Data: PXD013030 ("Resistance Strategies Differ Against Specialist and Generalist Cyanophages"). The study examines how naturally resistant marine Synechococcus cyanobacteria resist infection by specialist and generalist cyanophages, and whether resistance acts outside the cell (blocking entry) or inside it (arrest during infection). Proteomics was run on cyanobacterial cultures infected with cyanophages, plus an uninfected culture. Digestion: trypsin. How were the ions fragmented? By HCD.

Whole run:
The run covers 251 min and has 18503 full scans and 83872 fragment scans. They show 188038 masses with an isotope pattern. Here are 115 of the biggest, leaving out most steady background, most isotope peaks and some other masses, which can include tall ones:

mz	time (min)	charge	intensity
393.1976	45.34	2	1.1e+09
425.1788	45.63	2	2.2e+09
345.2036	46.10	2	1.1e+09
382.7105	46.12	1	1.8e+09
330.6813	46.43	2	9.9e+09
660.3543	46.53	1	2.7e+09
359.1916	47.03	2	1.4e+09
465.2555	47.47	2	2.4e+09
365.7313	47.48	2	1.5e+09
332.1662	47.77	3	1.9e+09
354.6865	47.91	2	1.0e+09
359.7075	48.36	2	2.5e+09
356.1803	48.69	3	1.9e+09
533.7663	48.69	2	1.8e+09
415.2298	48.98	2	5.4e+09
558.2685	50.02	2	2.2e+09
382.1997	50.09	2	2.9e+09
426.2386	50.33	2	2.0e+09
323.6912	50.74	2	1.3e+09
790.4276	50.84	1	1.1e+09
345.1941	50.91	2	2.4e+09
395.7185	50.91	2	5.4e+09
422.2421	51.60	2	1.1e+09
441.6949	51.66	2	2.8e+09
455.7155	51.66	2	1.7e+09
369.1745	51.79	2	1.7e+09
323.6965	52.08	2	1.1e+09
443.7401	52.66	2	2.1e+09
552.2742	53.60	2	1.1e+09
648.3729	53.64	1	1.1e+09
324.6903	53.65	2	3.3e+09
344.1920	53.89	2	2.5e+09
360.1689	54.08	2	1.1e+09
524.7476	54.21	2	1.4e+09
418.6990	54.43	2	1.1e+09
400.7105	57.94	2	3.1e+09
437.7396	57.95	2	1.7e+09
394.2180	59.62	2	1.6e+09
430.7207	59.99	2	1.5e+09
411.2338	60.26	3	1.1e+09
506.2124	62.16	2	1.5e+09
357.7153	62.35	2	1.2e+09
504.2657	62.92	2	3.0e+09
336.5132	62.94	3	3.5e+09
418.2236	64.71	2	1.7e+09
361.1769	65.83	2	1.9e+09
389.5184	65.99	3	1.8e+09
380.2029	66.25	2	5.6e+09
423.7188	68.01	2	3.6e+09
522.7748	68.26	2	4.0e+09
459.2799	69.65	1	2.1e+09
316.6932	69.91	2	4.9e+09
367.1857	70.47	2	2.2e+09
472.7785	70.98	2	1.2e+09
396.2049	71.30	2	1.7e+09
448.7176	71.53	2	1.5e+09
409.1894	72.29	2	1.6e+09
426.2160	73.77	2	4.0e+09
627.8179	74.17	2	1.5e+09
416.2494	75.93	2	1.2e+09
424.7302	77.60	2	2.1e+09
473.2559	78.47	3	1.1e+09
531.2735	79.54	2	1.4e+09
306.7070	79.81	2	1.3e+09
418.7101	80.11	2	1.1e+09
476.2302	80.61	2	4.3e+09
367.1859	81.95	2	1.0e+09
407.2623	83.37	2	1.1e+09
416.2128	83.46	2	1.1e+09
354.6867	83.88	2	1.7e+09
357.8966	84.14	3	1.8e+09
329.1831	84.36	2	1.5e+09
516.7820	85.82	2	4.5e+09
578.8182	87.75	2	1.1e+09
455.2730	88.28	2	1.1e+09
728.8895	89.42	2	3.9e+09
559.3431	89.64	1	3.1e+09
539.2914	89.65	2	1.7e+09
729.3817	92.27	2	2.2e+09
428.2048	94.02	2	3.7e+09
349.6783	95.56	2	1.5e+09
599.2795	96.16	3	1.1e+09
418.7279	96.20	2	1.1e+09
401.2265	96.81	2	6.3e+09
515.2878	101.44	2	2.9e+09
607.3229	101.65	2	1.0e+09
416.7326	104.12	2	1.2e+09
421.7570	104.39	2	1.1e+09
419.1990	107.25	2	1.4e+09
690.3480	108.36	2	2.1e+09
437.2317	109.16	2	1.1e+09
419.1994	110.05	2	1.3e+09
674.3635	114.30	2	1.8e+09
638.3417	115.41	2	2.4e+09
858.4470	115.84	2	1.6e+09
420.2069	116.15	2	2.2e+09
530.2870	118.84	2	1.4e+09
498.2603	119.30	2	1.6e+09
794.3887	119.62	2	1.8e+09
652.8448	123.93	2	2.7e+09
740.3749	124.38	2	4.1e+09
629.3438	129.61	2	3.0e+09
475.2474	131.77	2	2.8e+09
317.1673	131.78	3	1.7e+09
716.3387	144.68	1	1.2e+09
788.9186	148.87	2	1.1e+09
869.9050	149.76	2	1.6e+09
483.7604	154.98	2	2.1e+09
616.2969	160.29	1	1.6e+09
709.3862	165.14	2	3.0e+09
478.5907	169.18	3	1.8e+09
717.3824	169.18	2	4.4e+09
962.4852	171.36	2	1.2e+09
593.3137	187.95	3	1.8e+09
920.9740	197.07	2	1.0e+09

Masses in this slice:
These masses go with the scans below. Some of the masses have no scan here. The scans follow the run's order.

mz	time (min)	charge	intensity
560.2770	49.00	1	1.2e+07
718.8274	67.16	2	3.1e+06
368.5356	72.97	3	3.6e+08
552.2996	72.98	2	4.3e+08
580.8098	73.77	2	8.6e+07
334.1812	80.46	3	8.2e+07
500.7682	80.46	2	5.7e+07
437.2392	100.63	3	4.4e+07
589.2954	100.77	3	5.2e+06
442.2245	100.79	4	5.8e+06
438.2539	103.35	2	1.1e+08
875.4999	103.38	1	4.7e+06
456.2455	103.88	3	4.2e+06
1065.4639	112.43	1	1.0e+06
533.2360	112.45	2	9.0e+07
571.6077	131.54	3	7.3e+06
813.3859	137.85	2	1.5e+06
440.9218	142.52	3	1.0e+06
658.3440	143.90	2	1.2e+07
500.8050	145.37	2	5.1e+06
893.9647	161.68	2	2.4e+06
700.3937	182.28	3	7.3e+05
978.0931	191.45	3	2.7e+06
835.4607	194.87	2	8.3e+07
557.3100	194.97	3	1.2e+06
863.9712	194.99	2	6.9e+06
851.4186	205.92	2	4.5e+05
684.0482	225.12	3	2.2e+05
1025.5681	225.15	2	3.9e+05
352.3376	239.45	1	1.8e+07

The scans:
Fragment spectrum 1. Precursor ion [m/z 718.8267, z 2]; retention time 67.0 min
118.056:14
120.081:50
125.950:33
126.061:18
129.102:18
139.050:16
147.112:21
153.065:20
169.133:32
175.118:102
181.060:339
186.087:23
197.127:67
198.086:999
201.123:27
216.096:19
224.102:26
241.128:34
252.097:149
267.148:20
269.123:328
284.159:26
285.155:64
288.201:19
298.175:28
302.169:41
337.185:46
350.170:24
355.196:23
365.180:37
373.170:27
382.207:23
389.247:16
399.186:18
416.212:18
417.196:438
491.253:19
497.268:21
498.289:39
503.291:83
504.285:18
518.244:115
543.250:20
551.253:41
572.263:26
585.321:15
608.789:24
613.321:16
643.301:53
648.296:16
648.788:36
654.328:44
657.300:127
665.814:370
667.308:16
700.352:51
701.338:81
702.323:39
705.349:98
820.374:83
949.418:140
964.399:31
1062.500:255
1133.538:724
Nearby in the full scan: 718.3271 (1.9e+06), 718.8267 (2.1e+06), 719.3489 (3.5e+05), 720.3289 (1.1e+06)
Peak assignments:
y1	147.112
y9	964.399
y1-H2O	129.102
y12-H2O++	665.814
Top hit: SERVTGDEPGTC(+57.02)K isolated at M+1
ID confidence: 25%
Lower-ranked matches: anything else, 75%

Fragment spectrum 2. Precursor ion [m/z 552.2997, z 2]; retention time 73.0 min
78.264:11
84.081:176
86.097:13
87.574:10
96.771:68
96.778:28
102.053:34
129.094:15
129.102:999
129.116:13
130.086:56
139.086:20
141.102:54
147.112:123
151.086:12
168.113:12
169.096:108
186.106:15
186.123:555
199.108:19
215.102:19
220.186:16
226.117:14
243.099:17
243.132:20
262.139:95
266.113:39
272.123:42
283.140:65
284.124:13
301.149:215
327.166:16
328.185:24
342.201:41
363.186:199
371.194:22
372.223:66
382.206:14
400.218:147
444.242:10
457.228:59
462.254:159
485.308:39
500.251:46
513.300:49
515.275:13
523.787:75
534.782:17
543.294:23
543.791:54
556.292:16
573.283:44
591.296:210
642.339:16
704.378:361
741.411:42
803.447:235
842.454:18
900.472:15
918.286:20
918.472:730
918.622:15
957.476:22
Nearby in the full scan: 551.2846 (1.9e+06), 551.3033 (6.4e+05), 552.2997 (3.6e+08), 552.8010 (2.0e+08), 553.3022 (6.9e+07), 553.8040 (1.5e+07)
Peak assignments:
y1	147.112
y2	262.139
y3	363.186
y4	462.254
y5	591.296
y6	704.378
y7	803.447
y8	918.472
y9++	523.787
b2	186.123
b3	301.149
b4	400.218
b5	513.300
b6	642.339
b7	741.411
b8	842.454
b9	957.476
y1-H2O	129.102
y1-NH3	130.086
y4-H2O	444.242
y5-H2O	573.283
y8-H2O	900.472
y9-NH3++	515.275
b2-H2O	168.113
b2-NH3	169.096
b3-H2O	283.140
b3-NH3	284.124
b4-H2O	382.206
a4	372.223
a5	485.308
precursor-H2O++	543.294
precursor-NH3++	543.791
internal-DV	215.102
internal-IE	243.132
internal-DVI	328.185
internal-VIE	342.201
internal-DVIE	457.228
immonium K-NH3	84.081
immonium L/I	86.097
immonium E	102.053
Top hit: GKDVIEVTDK
ID confidence: 99%

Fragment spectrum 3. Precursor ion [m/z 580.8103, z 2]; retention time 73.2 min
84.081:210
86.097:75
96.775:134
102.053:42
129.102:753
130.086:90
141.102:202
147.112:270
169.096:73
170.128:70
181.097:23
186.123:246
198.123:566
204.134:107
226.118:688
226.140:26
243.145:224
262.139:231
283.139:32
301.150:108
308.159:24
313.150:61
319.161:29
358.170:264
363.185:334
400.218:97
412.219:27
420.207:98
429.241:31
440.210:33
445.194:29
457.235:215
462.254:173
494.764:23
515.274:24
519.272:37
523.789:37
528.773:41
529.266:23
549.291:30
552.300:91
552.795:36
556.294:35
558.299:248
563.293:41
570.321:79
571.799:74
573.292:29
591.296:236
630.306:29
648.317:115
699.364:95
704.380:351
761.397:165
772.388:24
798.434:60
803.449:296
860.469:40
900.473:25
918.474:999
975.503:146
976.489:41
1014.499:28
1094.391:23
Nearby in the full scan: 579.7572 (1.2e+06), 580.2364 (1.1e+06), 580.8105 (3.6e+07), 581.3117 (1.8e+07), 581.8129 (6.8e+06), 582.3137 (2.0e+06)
Peak assignments:
y1	147.112
y2	262.139
y3	363.185
y4	462.254
y5	591.296
y6	704.380
y7	803.449
y8	918.474
y9++	523.789
b2	243.145
b3	358.170
b4	457.235
b5	570.321
b6	699.364
b7	798.434
b9	1014.499
y1-H2O	129.102
y1-NH3	130.086
y8-H2O	900.473
y9-NH3++	515.274
b2-NH3	226.118
b4-NH3	440.210
a4	429.241
precursor-H2O++	571.799
internal-EVTD	445.194
immonium K-NH3	84.081
immonium L/I	86.097
immonium E	102.053
Top hit: (+57.02)-GKDVIEVTDK
ID confidence: 45%
Lower-ranked matches: GK(+57.02)DVIEVTDK, 30%; anything else, 25%
The doubt is over which residue is modified.

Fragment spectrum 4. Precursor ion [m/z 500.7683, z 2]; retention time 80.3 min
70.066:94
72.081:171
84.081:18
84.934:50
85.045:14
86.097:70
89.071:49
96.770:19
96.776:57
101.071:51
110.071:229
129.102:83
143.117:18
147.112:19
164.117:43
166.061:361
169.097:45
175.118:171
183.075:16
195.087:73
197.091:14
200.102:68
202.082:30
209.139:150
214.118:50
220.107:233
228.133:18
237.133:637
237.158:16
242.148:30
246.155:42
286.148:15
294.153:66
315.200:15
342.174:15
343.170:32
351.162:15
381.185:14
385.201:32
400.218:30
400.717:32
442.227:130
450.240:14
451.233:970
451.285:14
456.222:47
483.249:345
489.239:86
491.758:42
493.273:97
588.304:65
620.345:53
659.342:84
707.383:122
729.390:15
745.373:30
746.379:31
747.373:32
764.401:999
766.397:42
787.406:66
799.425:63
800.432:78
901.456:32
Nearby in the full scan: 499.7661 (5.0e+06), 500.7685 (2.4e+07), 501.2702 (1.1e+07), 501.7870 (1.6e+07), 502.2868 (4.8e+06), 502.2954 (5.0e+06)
Peak assignments:
y1	175.118
y3	450.240
y5	620.345
y6	707.383
y7	764.401
y8	901.456
y8++	451.233
b2	237.133
b3	294.153
b4	381.185
y2-NH3	286.148
y7-H2O	746.379
y7-NH3	747.373
y8-H2O++	442.227
a2	209.139
precursor-H2O++	491.758
internal-HG	195.087
internal-GSG	202.082
immonium V	72.081
immonium L/I	86.097
immonium Q	101.071
immonium H	110.071
Top hit: VHGSGLFQR
ID confidence: 99%

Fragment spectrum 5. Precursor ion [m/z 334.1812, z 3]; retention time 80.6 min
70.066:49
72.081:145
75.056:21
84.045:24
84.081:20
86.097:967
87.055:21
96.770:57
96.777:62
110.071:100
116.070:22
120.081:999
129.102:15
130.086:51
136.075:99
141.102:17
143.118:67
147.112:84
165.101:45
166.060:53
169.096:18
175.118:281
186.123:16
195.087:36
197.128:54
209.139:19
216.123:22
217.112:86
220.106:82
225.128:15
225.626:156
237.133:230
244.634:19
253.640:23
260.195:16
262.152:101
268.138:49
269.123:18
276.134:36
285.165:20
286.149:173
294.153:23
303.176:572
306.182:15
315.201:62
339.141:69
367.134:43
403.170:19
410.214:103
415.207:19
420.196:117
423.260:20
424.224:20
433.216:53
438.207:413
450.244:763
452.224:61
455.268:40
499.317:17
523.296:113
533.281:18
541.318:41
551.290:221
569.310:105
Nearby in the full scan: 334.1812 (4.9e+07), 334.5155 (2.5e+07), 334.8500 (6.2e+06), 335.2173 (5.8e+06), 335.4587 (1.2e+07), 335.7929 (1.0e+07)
Same neutral mass as scan 4, at another charge and at about the same time. Shared peaks include scan 4's b2, b3, y1 and y3.
Peak assignments:
y1	175.118
y2	303.176
y3	450.244
y3++	225.626
b2	237.133
b3	294.153
b5	438.207
b6	551.290
y2-H2O	285.165
y2-NH3	286.149
y3-NH3	433.216
y3-NH3++	217.112
b5-H2O	420.196
b6-H2O	533.281
a2	209.139
a5	410.214
a6	523.296
internal-HG	195.087
internal-FQ	276.134
internal-HGSG	339.141
immonium V	72.081
immonium Q-NH3	84.045
immonium L/I	86.097
immonium H	110.071
immonium F	120.081
Top hit: VHGSGLFQR
ID confidence: 99%

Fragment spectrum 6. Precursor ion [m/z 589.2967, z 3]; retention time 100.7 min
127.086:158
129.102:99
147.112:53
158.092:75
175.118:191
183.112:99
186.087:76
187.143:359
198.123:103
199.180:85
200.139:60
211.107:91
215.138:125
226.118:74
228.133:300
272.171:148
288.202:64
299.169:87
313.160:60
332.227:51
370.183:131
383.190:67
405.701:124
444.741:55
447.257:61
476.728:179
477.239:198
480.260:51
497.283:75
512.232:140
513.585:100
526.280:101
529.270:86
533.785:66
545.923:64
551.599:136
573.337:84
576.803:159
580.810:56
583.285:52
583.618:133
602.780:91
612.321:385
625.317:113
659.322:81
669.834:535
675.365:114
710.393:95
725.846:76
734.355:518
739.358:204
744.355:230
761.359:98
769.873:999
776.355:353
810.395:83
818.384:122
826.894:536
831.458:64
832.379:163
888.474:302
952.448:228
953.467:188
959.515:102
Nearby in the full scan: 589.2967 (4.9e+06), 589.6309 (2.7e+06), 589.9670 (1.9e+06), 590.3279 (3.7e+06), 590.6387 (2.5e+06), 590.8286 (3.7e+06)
Peak assignments:
y1	175.118
y5	497.283
y9++	526.280
y10++	576.803
y11++	612.321
y12++	669.834
y13++	734.355
y14++	769.873
y14+++	513.585
y15++	826.894
y15+++	551.599
b2	228.133
b3	299.169
y1-NH3	158.092
y13-NH3++	725.846
y14-NH3++	761.359
y15-NH3++	818.384
b2-NH3	211.107
a2	200.139
precursor-H2O+++	583.285
precursor-NH3+++	583.618
internal-NA	186.087
internal-APG	226.118
Top hit: INAEDATHNFRPAPGR
ID confidence: 99%

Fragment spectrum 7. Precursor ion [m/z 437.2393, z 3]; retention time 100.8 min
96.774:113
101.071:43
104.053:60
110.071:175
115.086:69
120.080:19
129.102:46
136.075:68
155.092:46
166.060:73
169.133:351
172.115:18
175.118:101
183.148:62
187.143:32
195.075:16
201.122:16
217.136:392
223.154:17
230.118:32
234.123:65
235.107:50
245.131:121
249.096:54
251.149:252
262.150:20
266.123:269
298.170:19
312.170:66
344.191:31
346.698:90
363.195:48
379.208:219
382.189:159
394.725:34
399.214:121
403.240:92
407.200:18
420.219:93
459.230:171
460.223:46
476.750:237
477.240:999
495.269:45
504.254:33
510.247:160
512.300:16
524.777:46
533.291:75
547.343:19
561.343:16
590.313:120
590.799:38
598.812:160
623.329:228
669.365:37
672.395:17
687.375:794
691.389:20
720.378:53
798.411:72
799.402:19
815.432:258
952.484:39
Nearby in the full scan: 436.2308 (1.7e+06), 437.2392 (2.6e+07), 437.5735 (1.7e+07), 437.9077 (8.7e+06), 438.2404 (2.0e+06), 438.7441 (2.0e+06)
Peak assignments:
y1	175.118
y2	262.150
y3	363.195
y4	420.219
y5	477.240
y7	687.375
y7++	344.191
y8	815.432
y9	952.484
y9++	476.750
y10++	533.291
y11++	598.812
b2	245.131
b4	495.269
b5	623.329
b5++	312.170
b6	720.378
b10++	524.777
y5-H2O	459.230
y5-H2O++	230.118
y7-H2O	669.365
y8-NH3	798.411
y8-H2O++	399.214
a2	217.136
internal-IH-CO	223.154
internal-IH	251.149
internal-HQ	266.123
internal-IHQ	379.208
internal-MIH	382.189
internal-MIHQ	510.247
immonium Q	101.071
immonium M	104.053
immonium H	110.071
Top hit: IMIHQPLGGTSR
ID confidence: 99%

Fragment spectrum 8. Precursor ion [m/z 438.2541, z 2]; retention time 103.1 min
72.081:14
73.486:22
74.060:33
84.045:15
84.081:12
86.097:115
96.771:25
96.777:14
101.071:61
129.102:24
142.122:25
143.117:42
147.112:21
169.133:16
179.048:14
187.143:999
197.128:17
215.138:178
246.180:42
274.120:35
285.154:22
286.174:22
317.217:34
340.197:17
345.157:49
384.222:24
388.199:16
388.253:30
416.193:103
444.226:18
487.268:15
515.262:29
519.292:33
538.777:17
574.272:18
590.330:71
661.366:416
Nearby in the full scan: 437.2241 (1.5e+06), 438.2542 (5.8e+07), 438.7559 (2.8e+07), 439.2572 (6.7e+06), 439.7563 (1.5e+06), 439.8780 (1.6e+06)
Peak assignments:
y1	147.112
y2	246.180
y3	317.217
y4	388.253
y5	519.292
y6	590.330
y7	661.366
b2	215.138
b3	286.174
y1-H2O	129.102
b2-H2O	197.128
a1	74.060
a2	187.143
internal-AAM	274.120
internal-AAMA	345.157
immonium V	72.081
immonium K-NH3	84.081
immonium L/I	86.097
Top hit: TIAAMAAVK
ID confidence: 99%

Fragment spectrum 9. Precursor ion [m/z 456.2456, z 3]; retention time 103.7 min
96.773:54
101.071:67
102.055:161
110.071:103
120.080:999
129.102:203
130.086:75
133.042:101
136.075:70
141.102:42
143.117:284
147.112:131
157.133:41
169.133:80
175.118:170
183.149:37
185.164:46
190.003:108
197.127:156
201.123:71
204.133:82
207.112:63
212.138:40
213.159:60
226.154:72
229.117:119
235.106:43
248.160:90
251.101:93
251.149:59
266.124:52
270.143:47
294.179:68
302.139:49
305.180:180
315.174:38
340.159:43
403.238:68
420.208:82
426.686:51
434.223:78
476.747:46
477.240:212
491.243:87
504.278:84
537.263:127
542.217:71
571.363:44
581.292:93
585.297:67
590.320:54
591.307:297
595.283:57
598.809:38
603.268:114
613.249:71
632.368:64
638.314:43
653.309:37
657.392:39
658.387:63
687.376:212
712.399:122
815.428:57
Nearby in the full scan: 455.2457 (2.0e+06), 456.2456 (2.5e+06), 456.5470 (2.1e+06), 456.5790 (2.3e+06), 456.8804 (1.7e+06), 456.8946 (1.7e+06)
Relative to scan 7, this peptide measures about 57.02 Da heavier. The peaks in common include that scan's y1, y5, y7, y8, y9++ and y11++.
Peak assignments:
y1	175.118
y5	477.240
y6	590.320
y7	687.376
y8	815.428
y9++	476.747
y11++	598.809
a1	143.117
immonium Q	101.071
immonium H	110.071
Top hit: (+57.02)-IMIHQPLGGTSR
ID confidence: 70%
Lower-ranked matches: anything else, 30%

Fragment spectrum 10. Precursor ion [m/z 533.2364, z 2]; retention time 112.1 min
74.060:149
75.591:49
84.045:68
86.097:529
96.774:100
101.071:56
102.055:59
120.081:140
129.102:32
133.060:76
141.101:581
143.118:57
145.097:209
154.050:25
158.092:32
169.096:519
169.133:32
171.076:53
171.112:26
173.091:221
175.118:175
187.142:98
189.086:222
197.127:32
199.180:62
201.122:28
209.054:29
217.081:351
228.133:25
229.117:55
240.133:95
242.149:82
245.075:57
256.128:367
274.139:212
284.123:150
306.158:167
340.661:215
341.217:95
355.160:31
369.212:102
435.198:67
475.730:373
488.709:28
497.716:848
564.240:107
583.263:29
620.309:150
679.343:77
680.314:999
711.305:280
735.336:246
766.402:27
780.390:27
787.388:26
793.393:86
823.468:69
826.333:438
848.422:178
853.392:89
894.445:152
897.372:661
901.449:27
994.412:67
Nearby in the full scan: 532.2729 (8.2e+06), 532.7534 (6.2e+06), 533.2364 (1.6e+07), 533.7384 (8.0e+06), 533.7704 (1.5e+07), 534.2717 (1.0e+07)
Peak assignments:
y1	175.118
y2	306.158
y3	435.198
y4	564.240
y5	711.305
y6	826.333
y7	897.372
y8	994.412
y8++	497.716
b2	169.096
b3	240.133
b4	355.160
y1-NH3	158.092
y8-H2O++	488.709
a2	141.101
internal-PAD	284.123
immonium E-H2O	84.045
immonium E	102.055
immonium F	120.081
Top hit: APADFEEMR
ID confidence: 99%

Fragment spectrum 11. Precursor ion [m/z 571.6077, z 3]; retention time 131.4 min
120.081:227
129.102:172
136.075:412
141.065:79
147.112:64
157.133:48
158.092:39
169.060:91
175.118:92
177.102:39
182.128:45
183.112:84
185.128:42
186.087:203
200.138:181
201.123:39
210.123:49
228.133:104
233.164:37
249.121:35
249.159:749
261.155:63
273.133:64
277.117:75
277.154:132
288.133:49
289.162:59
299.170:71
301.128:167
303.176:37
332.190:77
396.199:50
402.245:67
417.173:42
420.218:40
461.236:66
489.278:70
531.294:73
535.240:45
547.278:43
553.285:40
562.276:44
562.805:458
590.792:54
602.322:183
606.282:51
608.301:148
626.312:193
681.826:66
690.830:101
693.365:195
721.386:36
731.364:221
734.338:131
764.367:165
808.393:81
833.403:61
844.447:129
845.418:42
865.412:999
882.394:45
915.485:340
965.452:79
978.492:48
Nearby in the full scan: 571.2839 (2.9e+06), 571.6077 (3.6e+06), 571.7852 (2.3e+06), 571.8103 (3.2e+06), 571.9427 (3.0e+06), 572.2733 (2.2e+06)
Peak assignments:
y1	147.112
y2	261.155
y3	332.190
y4	461.236
y5	608.301
y6	721.386
y8	965.452
y9++	547.278
y10++	590.792
y11++	626.312
y12++	690.830
y13++	764.367
b2	186.087
y1-H2O	129.102
y7-NH3	833.403
y12-H2O++	681.826
b2-NH3	169.060
a2	158.092
immonium F	120.081
Top hit: ANFEASKDELFEANK
ID confidence: 99%

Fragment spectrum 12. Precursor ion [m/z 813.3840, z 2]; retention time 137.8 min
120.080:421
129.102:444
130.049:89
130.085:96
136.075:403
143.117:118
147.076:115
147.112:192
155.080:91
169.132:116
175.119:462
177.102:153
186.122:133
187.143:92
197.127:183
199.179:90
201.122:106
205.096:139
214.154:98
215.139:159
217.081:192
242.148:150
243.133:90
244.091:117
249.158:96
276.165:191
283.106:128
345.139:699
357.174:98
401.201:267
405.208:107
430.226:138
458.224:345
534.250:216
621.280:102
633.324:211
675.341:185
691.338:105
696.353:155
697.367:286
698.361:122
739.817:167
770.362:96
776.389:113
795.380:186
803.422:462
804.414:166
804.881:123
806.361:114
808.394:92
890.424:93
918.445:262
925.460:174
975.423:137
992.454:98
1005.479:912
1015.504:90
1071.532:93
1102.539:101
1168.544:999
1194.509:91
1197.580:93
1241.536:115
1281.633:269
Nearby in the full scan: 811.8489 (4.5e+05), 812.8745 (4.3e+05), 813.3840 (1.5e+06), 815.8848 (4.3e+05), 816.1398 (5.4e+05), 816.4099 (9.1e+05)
Peak assignments:
y1	175.119
y2	276.165
y3	405.208
y4	534.250
y5	633.324
y7	803.422
y8	918.445
y9	1005.479
y10	1168.544
y11	1281.633
b2	217.081
b3	345.139
b4	458.224
b5	621.280
a4	430.226
internal-QL-CO	214.154
internal-QL	242.148
internal-DQ	244.091
internal-DQL	357.174
immonium Y	136.075
Top hit: TDQLYSDGLVEETR
ID confidence: 99%

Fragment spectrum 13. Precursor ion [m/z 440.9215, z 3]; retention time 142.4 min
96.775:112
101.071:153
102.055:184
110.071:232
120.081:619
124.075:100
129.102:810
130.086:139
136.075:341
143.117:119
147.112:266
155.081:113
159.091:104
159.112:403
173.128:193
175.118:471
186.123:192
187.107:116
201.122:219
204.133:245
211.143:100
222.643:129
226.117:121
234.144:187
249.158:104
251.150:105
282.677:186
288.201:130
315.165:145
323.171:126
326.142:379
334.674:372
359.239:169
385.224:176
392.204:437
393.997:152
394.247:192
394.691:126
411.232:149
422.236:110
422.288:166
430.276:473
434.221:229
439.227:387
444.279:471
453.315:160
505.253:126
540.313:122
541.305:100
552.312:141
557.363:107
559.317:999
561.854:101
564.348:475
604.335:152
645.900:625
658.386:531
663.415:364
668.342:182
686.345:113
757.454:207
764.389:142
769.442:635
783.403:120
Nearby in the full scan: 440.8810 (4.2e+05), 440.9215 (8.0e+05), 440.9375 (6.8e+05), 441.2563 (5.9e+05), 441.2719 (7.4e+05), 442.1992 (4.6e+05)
Peak assignments:
y1	147.112
y2	234.144
y4	444.279
y4++	222.643
y5	557.363
y7	769.442
y7++	385.224
y11++	604.335
b2	201.122
b4	439.227
b5	552.312
b7	764.389
y1-H2O	129.102
y1-NH3	130.086
a2	173.128
a4	411.232
internal-STH	326.142
immonium H	110.071
Top hit: ISTHIPDIPLSK
ID confidence: 99%
Probably co-isolated: KLPPQVVEAALR [z=3] - y1 175.118, y2 288.201, y3 359.239, y4 430.276, y5 559.317, b5 564.348, y6 658.386, b6 663.415, y7 757.454

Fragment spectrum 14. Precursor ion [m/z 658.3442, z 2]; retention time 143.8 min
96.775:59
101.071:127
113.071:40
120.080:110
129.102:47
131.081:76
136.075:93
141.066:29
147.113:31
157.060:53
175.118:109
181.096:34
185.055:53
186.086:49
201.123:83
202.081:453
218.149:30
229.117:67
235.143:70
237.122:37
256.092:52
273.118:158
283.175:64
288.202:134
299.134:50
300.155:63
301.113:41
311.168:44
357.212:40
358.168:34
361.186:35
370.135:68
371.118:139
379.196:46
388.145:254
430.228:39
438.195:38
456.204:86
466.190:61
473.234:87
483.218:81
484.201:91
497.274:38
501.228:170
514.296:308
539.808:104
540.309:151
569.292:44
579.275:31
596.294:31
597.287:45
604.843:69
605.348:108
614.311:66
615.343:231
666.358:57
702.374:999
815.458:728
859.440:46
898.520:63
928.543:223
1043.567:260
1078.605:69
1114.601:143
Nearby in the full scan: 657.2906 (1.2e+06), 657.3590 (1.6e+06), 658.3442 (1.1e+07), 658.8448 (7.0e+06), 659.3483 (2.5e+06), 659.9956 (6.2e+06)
Peak assignments:
y1	175.118
y2	288.202
y4	514.296
y5	615.343
y6	702.374
y7	815.458
y8	928.543
y9	1043.567
y10	1114.601
b2	202.081
b3	273.118
b4	388.145
b5	501.228
b6	614.311
y4-NH3	497.274
b2-NH3	185.055
b3-NH3	256.092
b4-H2O	370.135
b4-NH3	371.118
b5-H2O	483.218
b5-NH3	484.201
b6-NH3	597.287
a5	473.234
internal-NA	186.086
internal-LS	201.123
internal-DL	229.117
internal-ADL	300.155
internal-NAD	301.113
Top hit: SNADLLSTPELR
ID confidence: 99%

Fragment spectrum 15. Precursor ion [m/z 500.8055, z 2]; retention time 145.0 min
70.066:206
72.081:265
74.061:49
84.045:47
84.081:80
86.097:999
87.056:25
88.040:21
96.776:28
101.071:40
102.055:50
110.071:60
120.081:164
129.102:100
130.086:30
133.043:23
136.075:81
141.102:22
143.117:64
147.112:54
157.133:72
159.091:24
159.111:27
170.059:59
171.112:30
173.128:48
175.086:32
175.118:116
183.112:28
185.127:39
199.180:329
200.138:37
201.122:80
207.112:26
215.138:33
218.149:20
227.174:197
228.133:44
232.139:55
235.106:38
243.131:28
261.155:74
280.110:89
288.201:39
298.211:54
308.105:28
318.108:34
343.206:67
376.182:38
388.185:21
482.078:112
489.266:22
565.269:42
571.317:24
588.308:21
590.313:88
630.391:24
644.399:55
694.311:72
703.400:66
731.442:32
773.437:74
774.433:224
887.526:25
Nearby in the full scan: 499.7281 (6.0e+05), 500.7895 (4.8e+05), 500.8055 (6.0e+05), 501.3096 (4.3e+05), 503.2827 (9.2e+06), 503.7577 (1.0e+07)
Peak assignments:
y1	147.112
y2	261.155
y3	376.182
y4	489.266
y5	590.313
y6	703.400
y7	774.433
y8	887.526
b2	227.174
b3	298.211
y1-H2O	129.102
y1-NH3	130.086
a2	199.180
internal-LA-CO	157.133
internal-LA	185.127
internal-IT	215.138
immonium T	74.061
immonium K-NH3	84.081
immonium L/I	86.097
immonium N	87.056
immonium D	88.040
Top hit: LLAITLDNK
ID confidence: 99%

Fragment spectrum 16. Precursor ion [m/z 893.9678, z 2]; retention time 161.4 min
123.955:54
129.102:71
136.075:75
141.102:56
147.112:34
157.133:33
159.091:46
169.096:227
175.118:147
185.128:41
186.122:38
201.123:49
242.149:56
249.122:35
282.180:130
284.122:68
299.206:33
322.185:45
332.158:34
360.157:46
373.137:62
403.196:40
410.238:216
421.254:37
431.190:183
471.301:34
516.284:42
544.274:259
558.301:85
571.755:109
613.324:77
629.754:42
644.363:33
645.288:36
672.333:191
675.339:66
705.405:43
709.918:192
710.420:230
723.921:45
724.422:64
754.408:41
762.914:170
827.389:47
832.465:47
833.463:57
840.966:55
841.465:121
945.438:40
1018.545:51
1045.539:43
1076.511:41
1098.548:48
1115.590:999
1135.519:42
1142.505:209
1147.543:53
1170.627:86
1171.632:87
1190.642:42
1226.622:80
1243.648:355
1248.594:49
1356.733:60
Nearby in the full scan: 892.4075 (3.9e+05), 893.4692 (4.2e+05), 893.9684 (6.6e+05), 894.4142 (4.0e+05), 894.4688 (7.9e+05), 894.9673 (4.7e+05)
Peak assignments:
y1	175.118
y2	322.185
y3	421.254
y6	705.405
y7	833.463
y9	1018.545
y10	1115.590
y10++	558.301
y11	1243.648
y12	1356.733
y14++	762.914
b3	360.157
b4	431.190
b5	544.274
b6	672.333
y11-NH3	1226.622
y14-NH3++	754.408
a3	332.158
a4	403.196
internal-PA-CO	141.102
internal-AI-CO	157.133
internal-PA	169.096
internal-AI	185.128
internal-IQ	242.149
internal-PAI	282.180
internal-DPA	284.122
internal-PAIQ	410.238
Top hit: FDPAIQPGQQANVVFR
ID confidence: 99%

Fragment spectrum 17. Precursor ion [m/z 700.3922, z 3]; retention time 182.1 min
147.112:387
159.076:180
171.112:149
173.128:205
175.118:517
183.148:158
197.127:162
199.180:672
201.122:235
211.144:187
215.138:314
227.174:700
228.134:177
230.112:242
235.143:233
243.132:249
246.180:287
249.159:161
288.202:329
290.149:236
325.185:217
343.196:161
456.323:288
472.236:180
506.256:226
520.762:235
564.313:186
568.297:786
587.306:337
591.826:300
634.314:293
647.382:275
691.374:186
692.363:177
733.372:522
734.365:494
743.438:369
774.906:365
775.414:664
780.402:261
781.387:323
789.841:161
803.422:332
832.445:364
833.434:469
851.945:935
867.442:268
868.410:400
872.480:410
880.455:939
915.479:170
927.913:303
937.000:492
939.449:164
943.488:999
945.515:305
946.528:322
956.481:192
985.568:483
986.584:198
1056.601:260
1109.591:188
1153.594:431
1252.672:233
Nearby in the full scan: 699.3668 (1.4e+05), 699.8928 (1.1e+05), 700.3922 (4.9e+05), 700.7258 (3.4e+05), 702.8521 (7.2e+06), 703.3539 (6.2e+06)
Peak assignments:
y1	175.118
y9	985.568
y14++	774.906
y15++	803.422
y16++	851.945
y17++	880.455
y17+++	587.306
y18++	937.000
b2	227.174
b9-NH3	832.445
a2	199.180
internal-LGPG	325.185
y14++ isotope	775.414
Top hit: LLLGPGPSNAH(+57.02)PTVLEALSR
ID confidence: 35%
Lower-ranked matches: anything else, 65%

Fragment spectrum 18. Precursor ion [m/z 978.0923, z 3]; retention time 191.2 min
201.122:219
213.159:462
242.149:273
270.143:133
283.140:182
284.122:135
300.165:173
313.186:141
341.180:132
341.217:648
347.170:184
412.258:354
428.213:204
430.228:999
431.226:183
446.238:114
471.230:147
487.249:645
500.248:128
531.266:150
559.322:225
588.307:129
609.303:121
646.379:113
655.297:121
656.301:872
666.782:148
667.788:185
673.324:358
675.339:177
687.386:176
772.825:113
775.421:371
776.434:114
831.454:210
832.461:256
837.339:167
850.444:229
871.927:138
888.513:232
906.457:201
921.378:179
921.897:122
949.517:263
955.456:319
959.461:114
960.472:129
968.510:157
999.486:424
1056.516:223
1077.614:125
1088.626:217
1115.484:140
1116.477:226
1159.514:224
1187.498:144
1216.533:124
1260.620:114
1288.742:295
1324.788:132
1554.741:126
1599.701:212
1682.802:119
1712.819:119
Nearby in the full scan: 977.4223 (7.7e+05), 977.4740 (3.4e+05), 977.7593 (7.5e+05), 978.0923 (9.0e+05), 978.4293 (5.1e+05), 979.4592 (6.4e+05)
Peak assignments: -
Top hit: no reliable match

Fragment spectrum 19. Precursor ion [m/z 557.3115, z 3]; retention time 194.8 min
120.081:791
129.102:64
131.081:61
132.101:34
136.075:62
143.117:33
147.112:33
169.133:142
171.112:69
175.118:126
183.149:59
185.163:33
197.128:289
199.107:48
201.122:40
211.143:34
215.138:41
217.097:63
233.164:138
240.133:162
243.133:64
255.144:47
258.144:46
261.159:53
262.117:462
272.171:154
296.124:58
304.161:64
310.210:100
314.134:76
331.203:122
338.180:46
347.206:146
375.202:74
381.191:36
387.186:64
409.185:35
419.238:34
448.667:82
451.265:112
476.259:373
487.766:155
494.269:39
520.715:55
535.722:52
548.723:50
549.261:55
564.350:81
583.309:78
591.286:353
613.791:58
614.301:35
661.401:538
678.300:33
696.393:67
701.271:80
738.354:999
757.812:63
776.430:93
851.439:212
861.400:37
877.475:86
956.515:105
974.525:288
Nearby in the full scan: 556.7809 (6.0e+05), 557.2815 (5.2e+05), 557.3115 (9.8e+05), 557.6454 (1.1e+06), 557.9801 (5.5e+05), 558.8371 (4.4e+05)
Peak assignments:
y1	175.118
y2	338.180
y3	451.265
y4	564.350
y5	661.401
y5++	331.203
y6	776.430
y7	877.475
y8	974.525
y8++	487.766
b3	258.144
b4	387.186
b6	583.309
b7	696.393
y8-H2O	956.515
b3-H2O	240.133
internal-PTD-H2O	296.124
internal-PVI	310.210
internal-PTD	314.134
immonium Y	136.075
Top hit: GSLEPVIPTDPLIYR
ID confidence: 99%

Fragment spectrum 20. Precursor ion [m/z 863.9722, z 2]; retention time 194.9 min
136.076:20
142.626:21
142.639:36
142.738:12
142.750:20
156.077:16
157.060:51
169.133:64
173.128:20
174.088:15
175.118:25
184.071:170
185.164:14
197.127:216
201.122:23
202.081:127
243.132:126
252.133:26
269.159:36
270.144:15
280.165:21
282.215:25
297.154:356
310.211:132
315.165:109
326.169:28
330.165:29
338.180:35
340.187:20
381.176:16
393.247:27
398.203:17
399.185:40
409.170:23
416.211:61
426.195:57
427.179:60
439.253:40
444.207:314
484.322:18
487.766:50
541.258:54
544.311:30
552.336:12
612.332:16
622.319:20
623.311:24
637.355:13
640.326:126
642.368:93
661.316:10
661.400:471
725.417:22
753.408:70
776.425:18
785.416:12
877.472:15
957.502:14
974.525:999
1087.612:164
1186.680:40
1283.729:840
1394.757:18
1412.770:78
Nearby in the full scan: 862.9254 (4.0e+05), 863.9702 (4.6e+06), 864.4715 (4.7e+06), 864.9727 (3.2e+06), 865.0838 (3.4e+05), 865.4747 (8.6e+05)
Compared with scan 19, the neutral mass is about 57.02 Da heavier. Shared peaks include scan 19's y1, y2, y5, y6, y7, y8 and y8++. Moved by the same mass: scan 19's b3 to 315.165, b4 to 444.207, b6 to 640.326, b7 to 753.408.
Peak assignments:
y1	175.118
y2	338.180
y5	661.400
y6	776.425
y7	877.472
y8	974.525
y8++	487.766
y9	1087.612
y9++	544.311
y10	1186.680
y11	1283.729
y11++	642.368
y12	1412.770
b2	202.081
b3	315.165
b4	444.207
b5	541.258
b6	640.326
b7	753.408
y8-NH3	957.502
y12-H2O	1394.757
b2-H2O	184.071
b3-H2O	297.154
b4-H2O	426.195
b6-H2O	622.319
a2	174.088
a4	416.211
a6	612.332
a7	725.417
internal-PV-CO	169.133
internal-SL-CO	173.128
internal-PV	197.127
internal-SL	201.122
internal-LE	243.132
internal-PVI	310.211
internal-EPV	326.169
internal-SLE	330.165
internal-LEP	340.187
internal-LEPV	439.253
internal-PTDPLI	637.355
immonium Y	136.076
Top hit: (+57.02)-GSLEPVIPTDPLIYR
ID confidence: 65%
Lower-ranked matches: anything else, 35%

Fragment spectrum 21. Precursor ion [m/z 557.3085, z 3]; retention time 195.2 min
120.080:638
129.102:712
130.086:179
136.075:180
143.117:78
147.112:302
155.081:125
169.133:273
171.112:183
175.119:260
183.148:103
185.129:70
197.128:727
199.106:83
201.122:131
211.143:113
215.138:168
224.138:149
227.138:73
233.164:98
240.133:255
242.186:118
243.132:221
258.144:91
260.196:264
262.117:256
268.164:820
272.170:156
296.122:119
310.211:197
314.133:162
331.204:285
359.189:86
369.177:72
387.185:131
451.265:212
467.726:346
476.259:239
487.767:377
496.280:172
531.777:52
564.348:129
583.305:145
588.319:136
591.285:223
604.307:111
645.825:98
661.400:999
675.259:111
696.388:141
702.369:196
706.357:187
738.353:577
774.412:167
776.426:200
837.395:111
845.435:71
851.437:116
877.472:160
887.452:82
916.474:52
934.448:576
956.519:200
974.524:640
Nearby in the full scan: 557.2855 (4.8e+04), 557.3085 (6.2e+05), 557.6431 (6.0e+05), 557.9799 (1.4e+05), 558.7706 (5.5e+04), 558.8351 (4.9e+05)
Same precursor as scan 19 and at about the same time. Recurring here: scan 19's y3, y4, y5, y5++, y6, y7, y8 and y8++.
Peak assignments:
y1	175.119
y3	451.265
y4	564.348
y5	661.400
y5++	331.204
y6	776.426
y7	877.472
y8	974.524
y8++	487.767
b3	258.144
b4	387.185
b6	583.305
b7	696.388
y8-H2O	956.519
b3-H2O	240.133
b4-H2O	369.177
a4	359.189
internal-PTD-H2O	296.122
internal-PVI	310.211
internal-PTD	314.133
immonium Y	136.075
Top hit: GSLEPVIPTDPLIYR
ID confidence: 99%

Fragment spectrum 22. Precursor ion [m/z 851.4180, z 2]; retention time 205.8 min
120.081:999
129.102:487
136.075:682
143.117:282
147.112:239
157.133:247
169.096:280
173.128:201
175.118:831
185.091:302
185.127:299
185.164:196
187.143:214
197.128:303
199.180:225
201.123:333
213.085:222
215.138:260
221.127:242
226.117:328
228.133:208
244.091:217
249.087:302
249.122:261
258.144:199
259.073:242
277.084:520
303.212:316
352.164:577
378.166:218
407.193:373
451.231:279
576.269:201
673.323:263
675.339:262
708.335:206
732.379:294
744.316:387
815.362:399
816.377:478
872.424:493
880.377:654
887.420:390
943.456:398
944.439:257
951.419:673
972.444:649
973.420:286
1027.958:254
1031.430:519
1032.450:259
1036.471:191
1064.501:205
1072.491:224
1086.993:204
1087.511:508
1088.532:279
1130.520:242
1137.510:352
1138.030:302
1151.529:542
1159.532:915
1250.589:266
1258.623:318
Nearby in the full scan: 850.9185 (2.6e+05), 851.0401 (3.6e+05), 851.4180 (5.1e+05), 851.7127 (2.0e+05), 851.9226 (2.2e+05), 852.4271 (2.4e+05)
Peak assignments:
y1	175.118
y6	708.335
y8	880.377
y9	951.419
y10	1064.501
y11	1151.529
y11++	576.269
y12	1250.589
y13++	675.339
b3	352.164
b4	451.231
y8-CH4SO	816.377
y9-CH4SO	887.420
internal-AGD	244.091
immonium F	120.081
Top hit: GFFVVSLAGDSALM(+15.99)DR isolated at M+1
ID confidence: 99%

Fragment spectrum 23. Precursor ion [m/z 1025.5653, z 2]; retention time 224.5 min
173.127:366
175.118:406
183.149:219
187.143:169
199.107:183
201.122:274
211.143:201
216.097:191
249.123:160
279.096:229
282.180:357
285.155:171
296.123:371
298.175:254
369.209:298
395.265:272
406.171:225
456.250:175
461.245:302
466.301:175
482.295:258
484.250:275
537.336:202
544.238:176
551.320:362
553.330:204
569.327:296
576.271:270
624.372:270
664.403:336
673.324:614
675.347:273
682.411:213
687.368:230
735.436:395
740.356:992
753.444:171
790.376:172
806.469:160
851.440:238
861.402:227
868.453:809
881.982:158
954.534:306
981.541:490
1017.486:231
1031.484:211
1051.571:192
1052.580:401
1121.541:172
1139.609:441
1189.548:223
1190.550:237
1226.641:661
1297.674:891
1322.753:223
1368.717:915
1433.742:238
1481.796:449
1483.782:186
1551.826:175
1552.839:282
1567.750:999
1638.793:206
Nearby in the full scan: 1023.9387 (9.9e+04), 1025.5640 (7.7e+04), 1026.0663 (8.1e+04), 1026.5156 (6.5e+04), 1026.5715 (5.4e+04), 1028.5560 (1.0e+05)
Peak assignments:
y2	296.123
y4	544.238
y6	740.356
y7	868.453
y8	981.541
y9	1052.580
y10	1139.609
y11	1226.641
y12	1297.674
y13	1368.717
y14	1481.796
y15	1552.839
y17++	881.982
b2	201.122
b6	569.327
b7	682.411
b8	753.444
y2-NH3	279.096
y7-NH3	851.440
b6-H2O	551.320
b7-H2O	664.403
b8-H2O	735.436
b9-H2O	806.469
b12-H2O	1051.571
a2	173.127
internal-PL-CO	183.149
internal-PL	211.143
internal-TF	249.123
internal-PLA	282.180
internal-SPL	298.175
internal-SPLA	369.209
internal-PLAL	395.265
internal-PLALA	466.301
internal-PLALAA	537.336
Top hit: TVSPLALAASSAIKPVTFNY
ID confidence: 99%

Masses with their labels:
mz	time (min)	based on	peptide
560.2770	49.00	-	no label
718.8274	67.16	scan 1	SERVTGDEPGTC(+57.02)K isolated at M+1 (only a guess)
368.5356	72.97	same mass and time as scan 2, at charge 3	GKDVIEVTDK
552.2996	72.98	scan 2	GKDVIEVTDK
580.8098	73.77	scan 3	(+57.02)-GKDVIEVTDK (only a guess)
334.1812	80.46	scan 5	VHGSGLFQR
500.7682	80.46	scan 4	VHGSGLFQR
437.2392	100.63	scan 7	IMIHQPLGGTSR
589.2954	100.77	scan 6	INAEDATHNFRPAPGR
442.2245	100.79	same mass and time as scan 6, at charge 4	INAEDATHNFRPAPGR
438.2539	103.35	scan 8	TIAAMAAVK
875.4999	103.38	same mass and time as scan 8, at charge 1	TIAAMAAVK
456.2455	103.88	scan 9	(+57.02)-IMIHQPLGGTSR (uncertain)
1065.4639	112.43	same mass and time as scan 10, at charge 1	APADFEEMR
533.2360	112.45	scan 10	APADFEEMR
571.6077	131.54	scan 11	ANFEASKDELFEANK
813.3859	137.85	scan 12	TDQLYSDGLVEETR
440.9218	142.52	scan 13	ISTHIPDIPLSK
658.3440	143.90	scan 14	SNADLLSTPELR
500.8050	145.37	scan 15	LLAITLDNK
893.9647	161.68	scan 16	FDPAIQPGQQANVVFR
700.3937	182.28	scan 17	LLLGPGPSNAH(+57.02)PTVLEALSR (only a guess)
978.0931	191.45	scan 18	no label
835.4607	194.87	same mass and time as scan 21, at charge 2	GSLEPVIPTDPLIYR
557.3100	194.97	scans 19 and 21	GSLEPVIPTDPLIYR
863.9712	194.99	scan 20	(+57.02)-GSLEPVIPTDPLIYR (uncertain)
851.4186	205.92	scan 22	GFFVVSLAGDSALM(+15.99)DR isolated at M+1
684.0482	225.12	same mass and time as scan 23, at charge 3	TVSPLALAASSAIKPVTFNY
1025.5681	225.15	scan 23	TVSPLALAASSAIKPVTFNY
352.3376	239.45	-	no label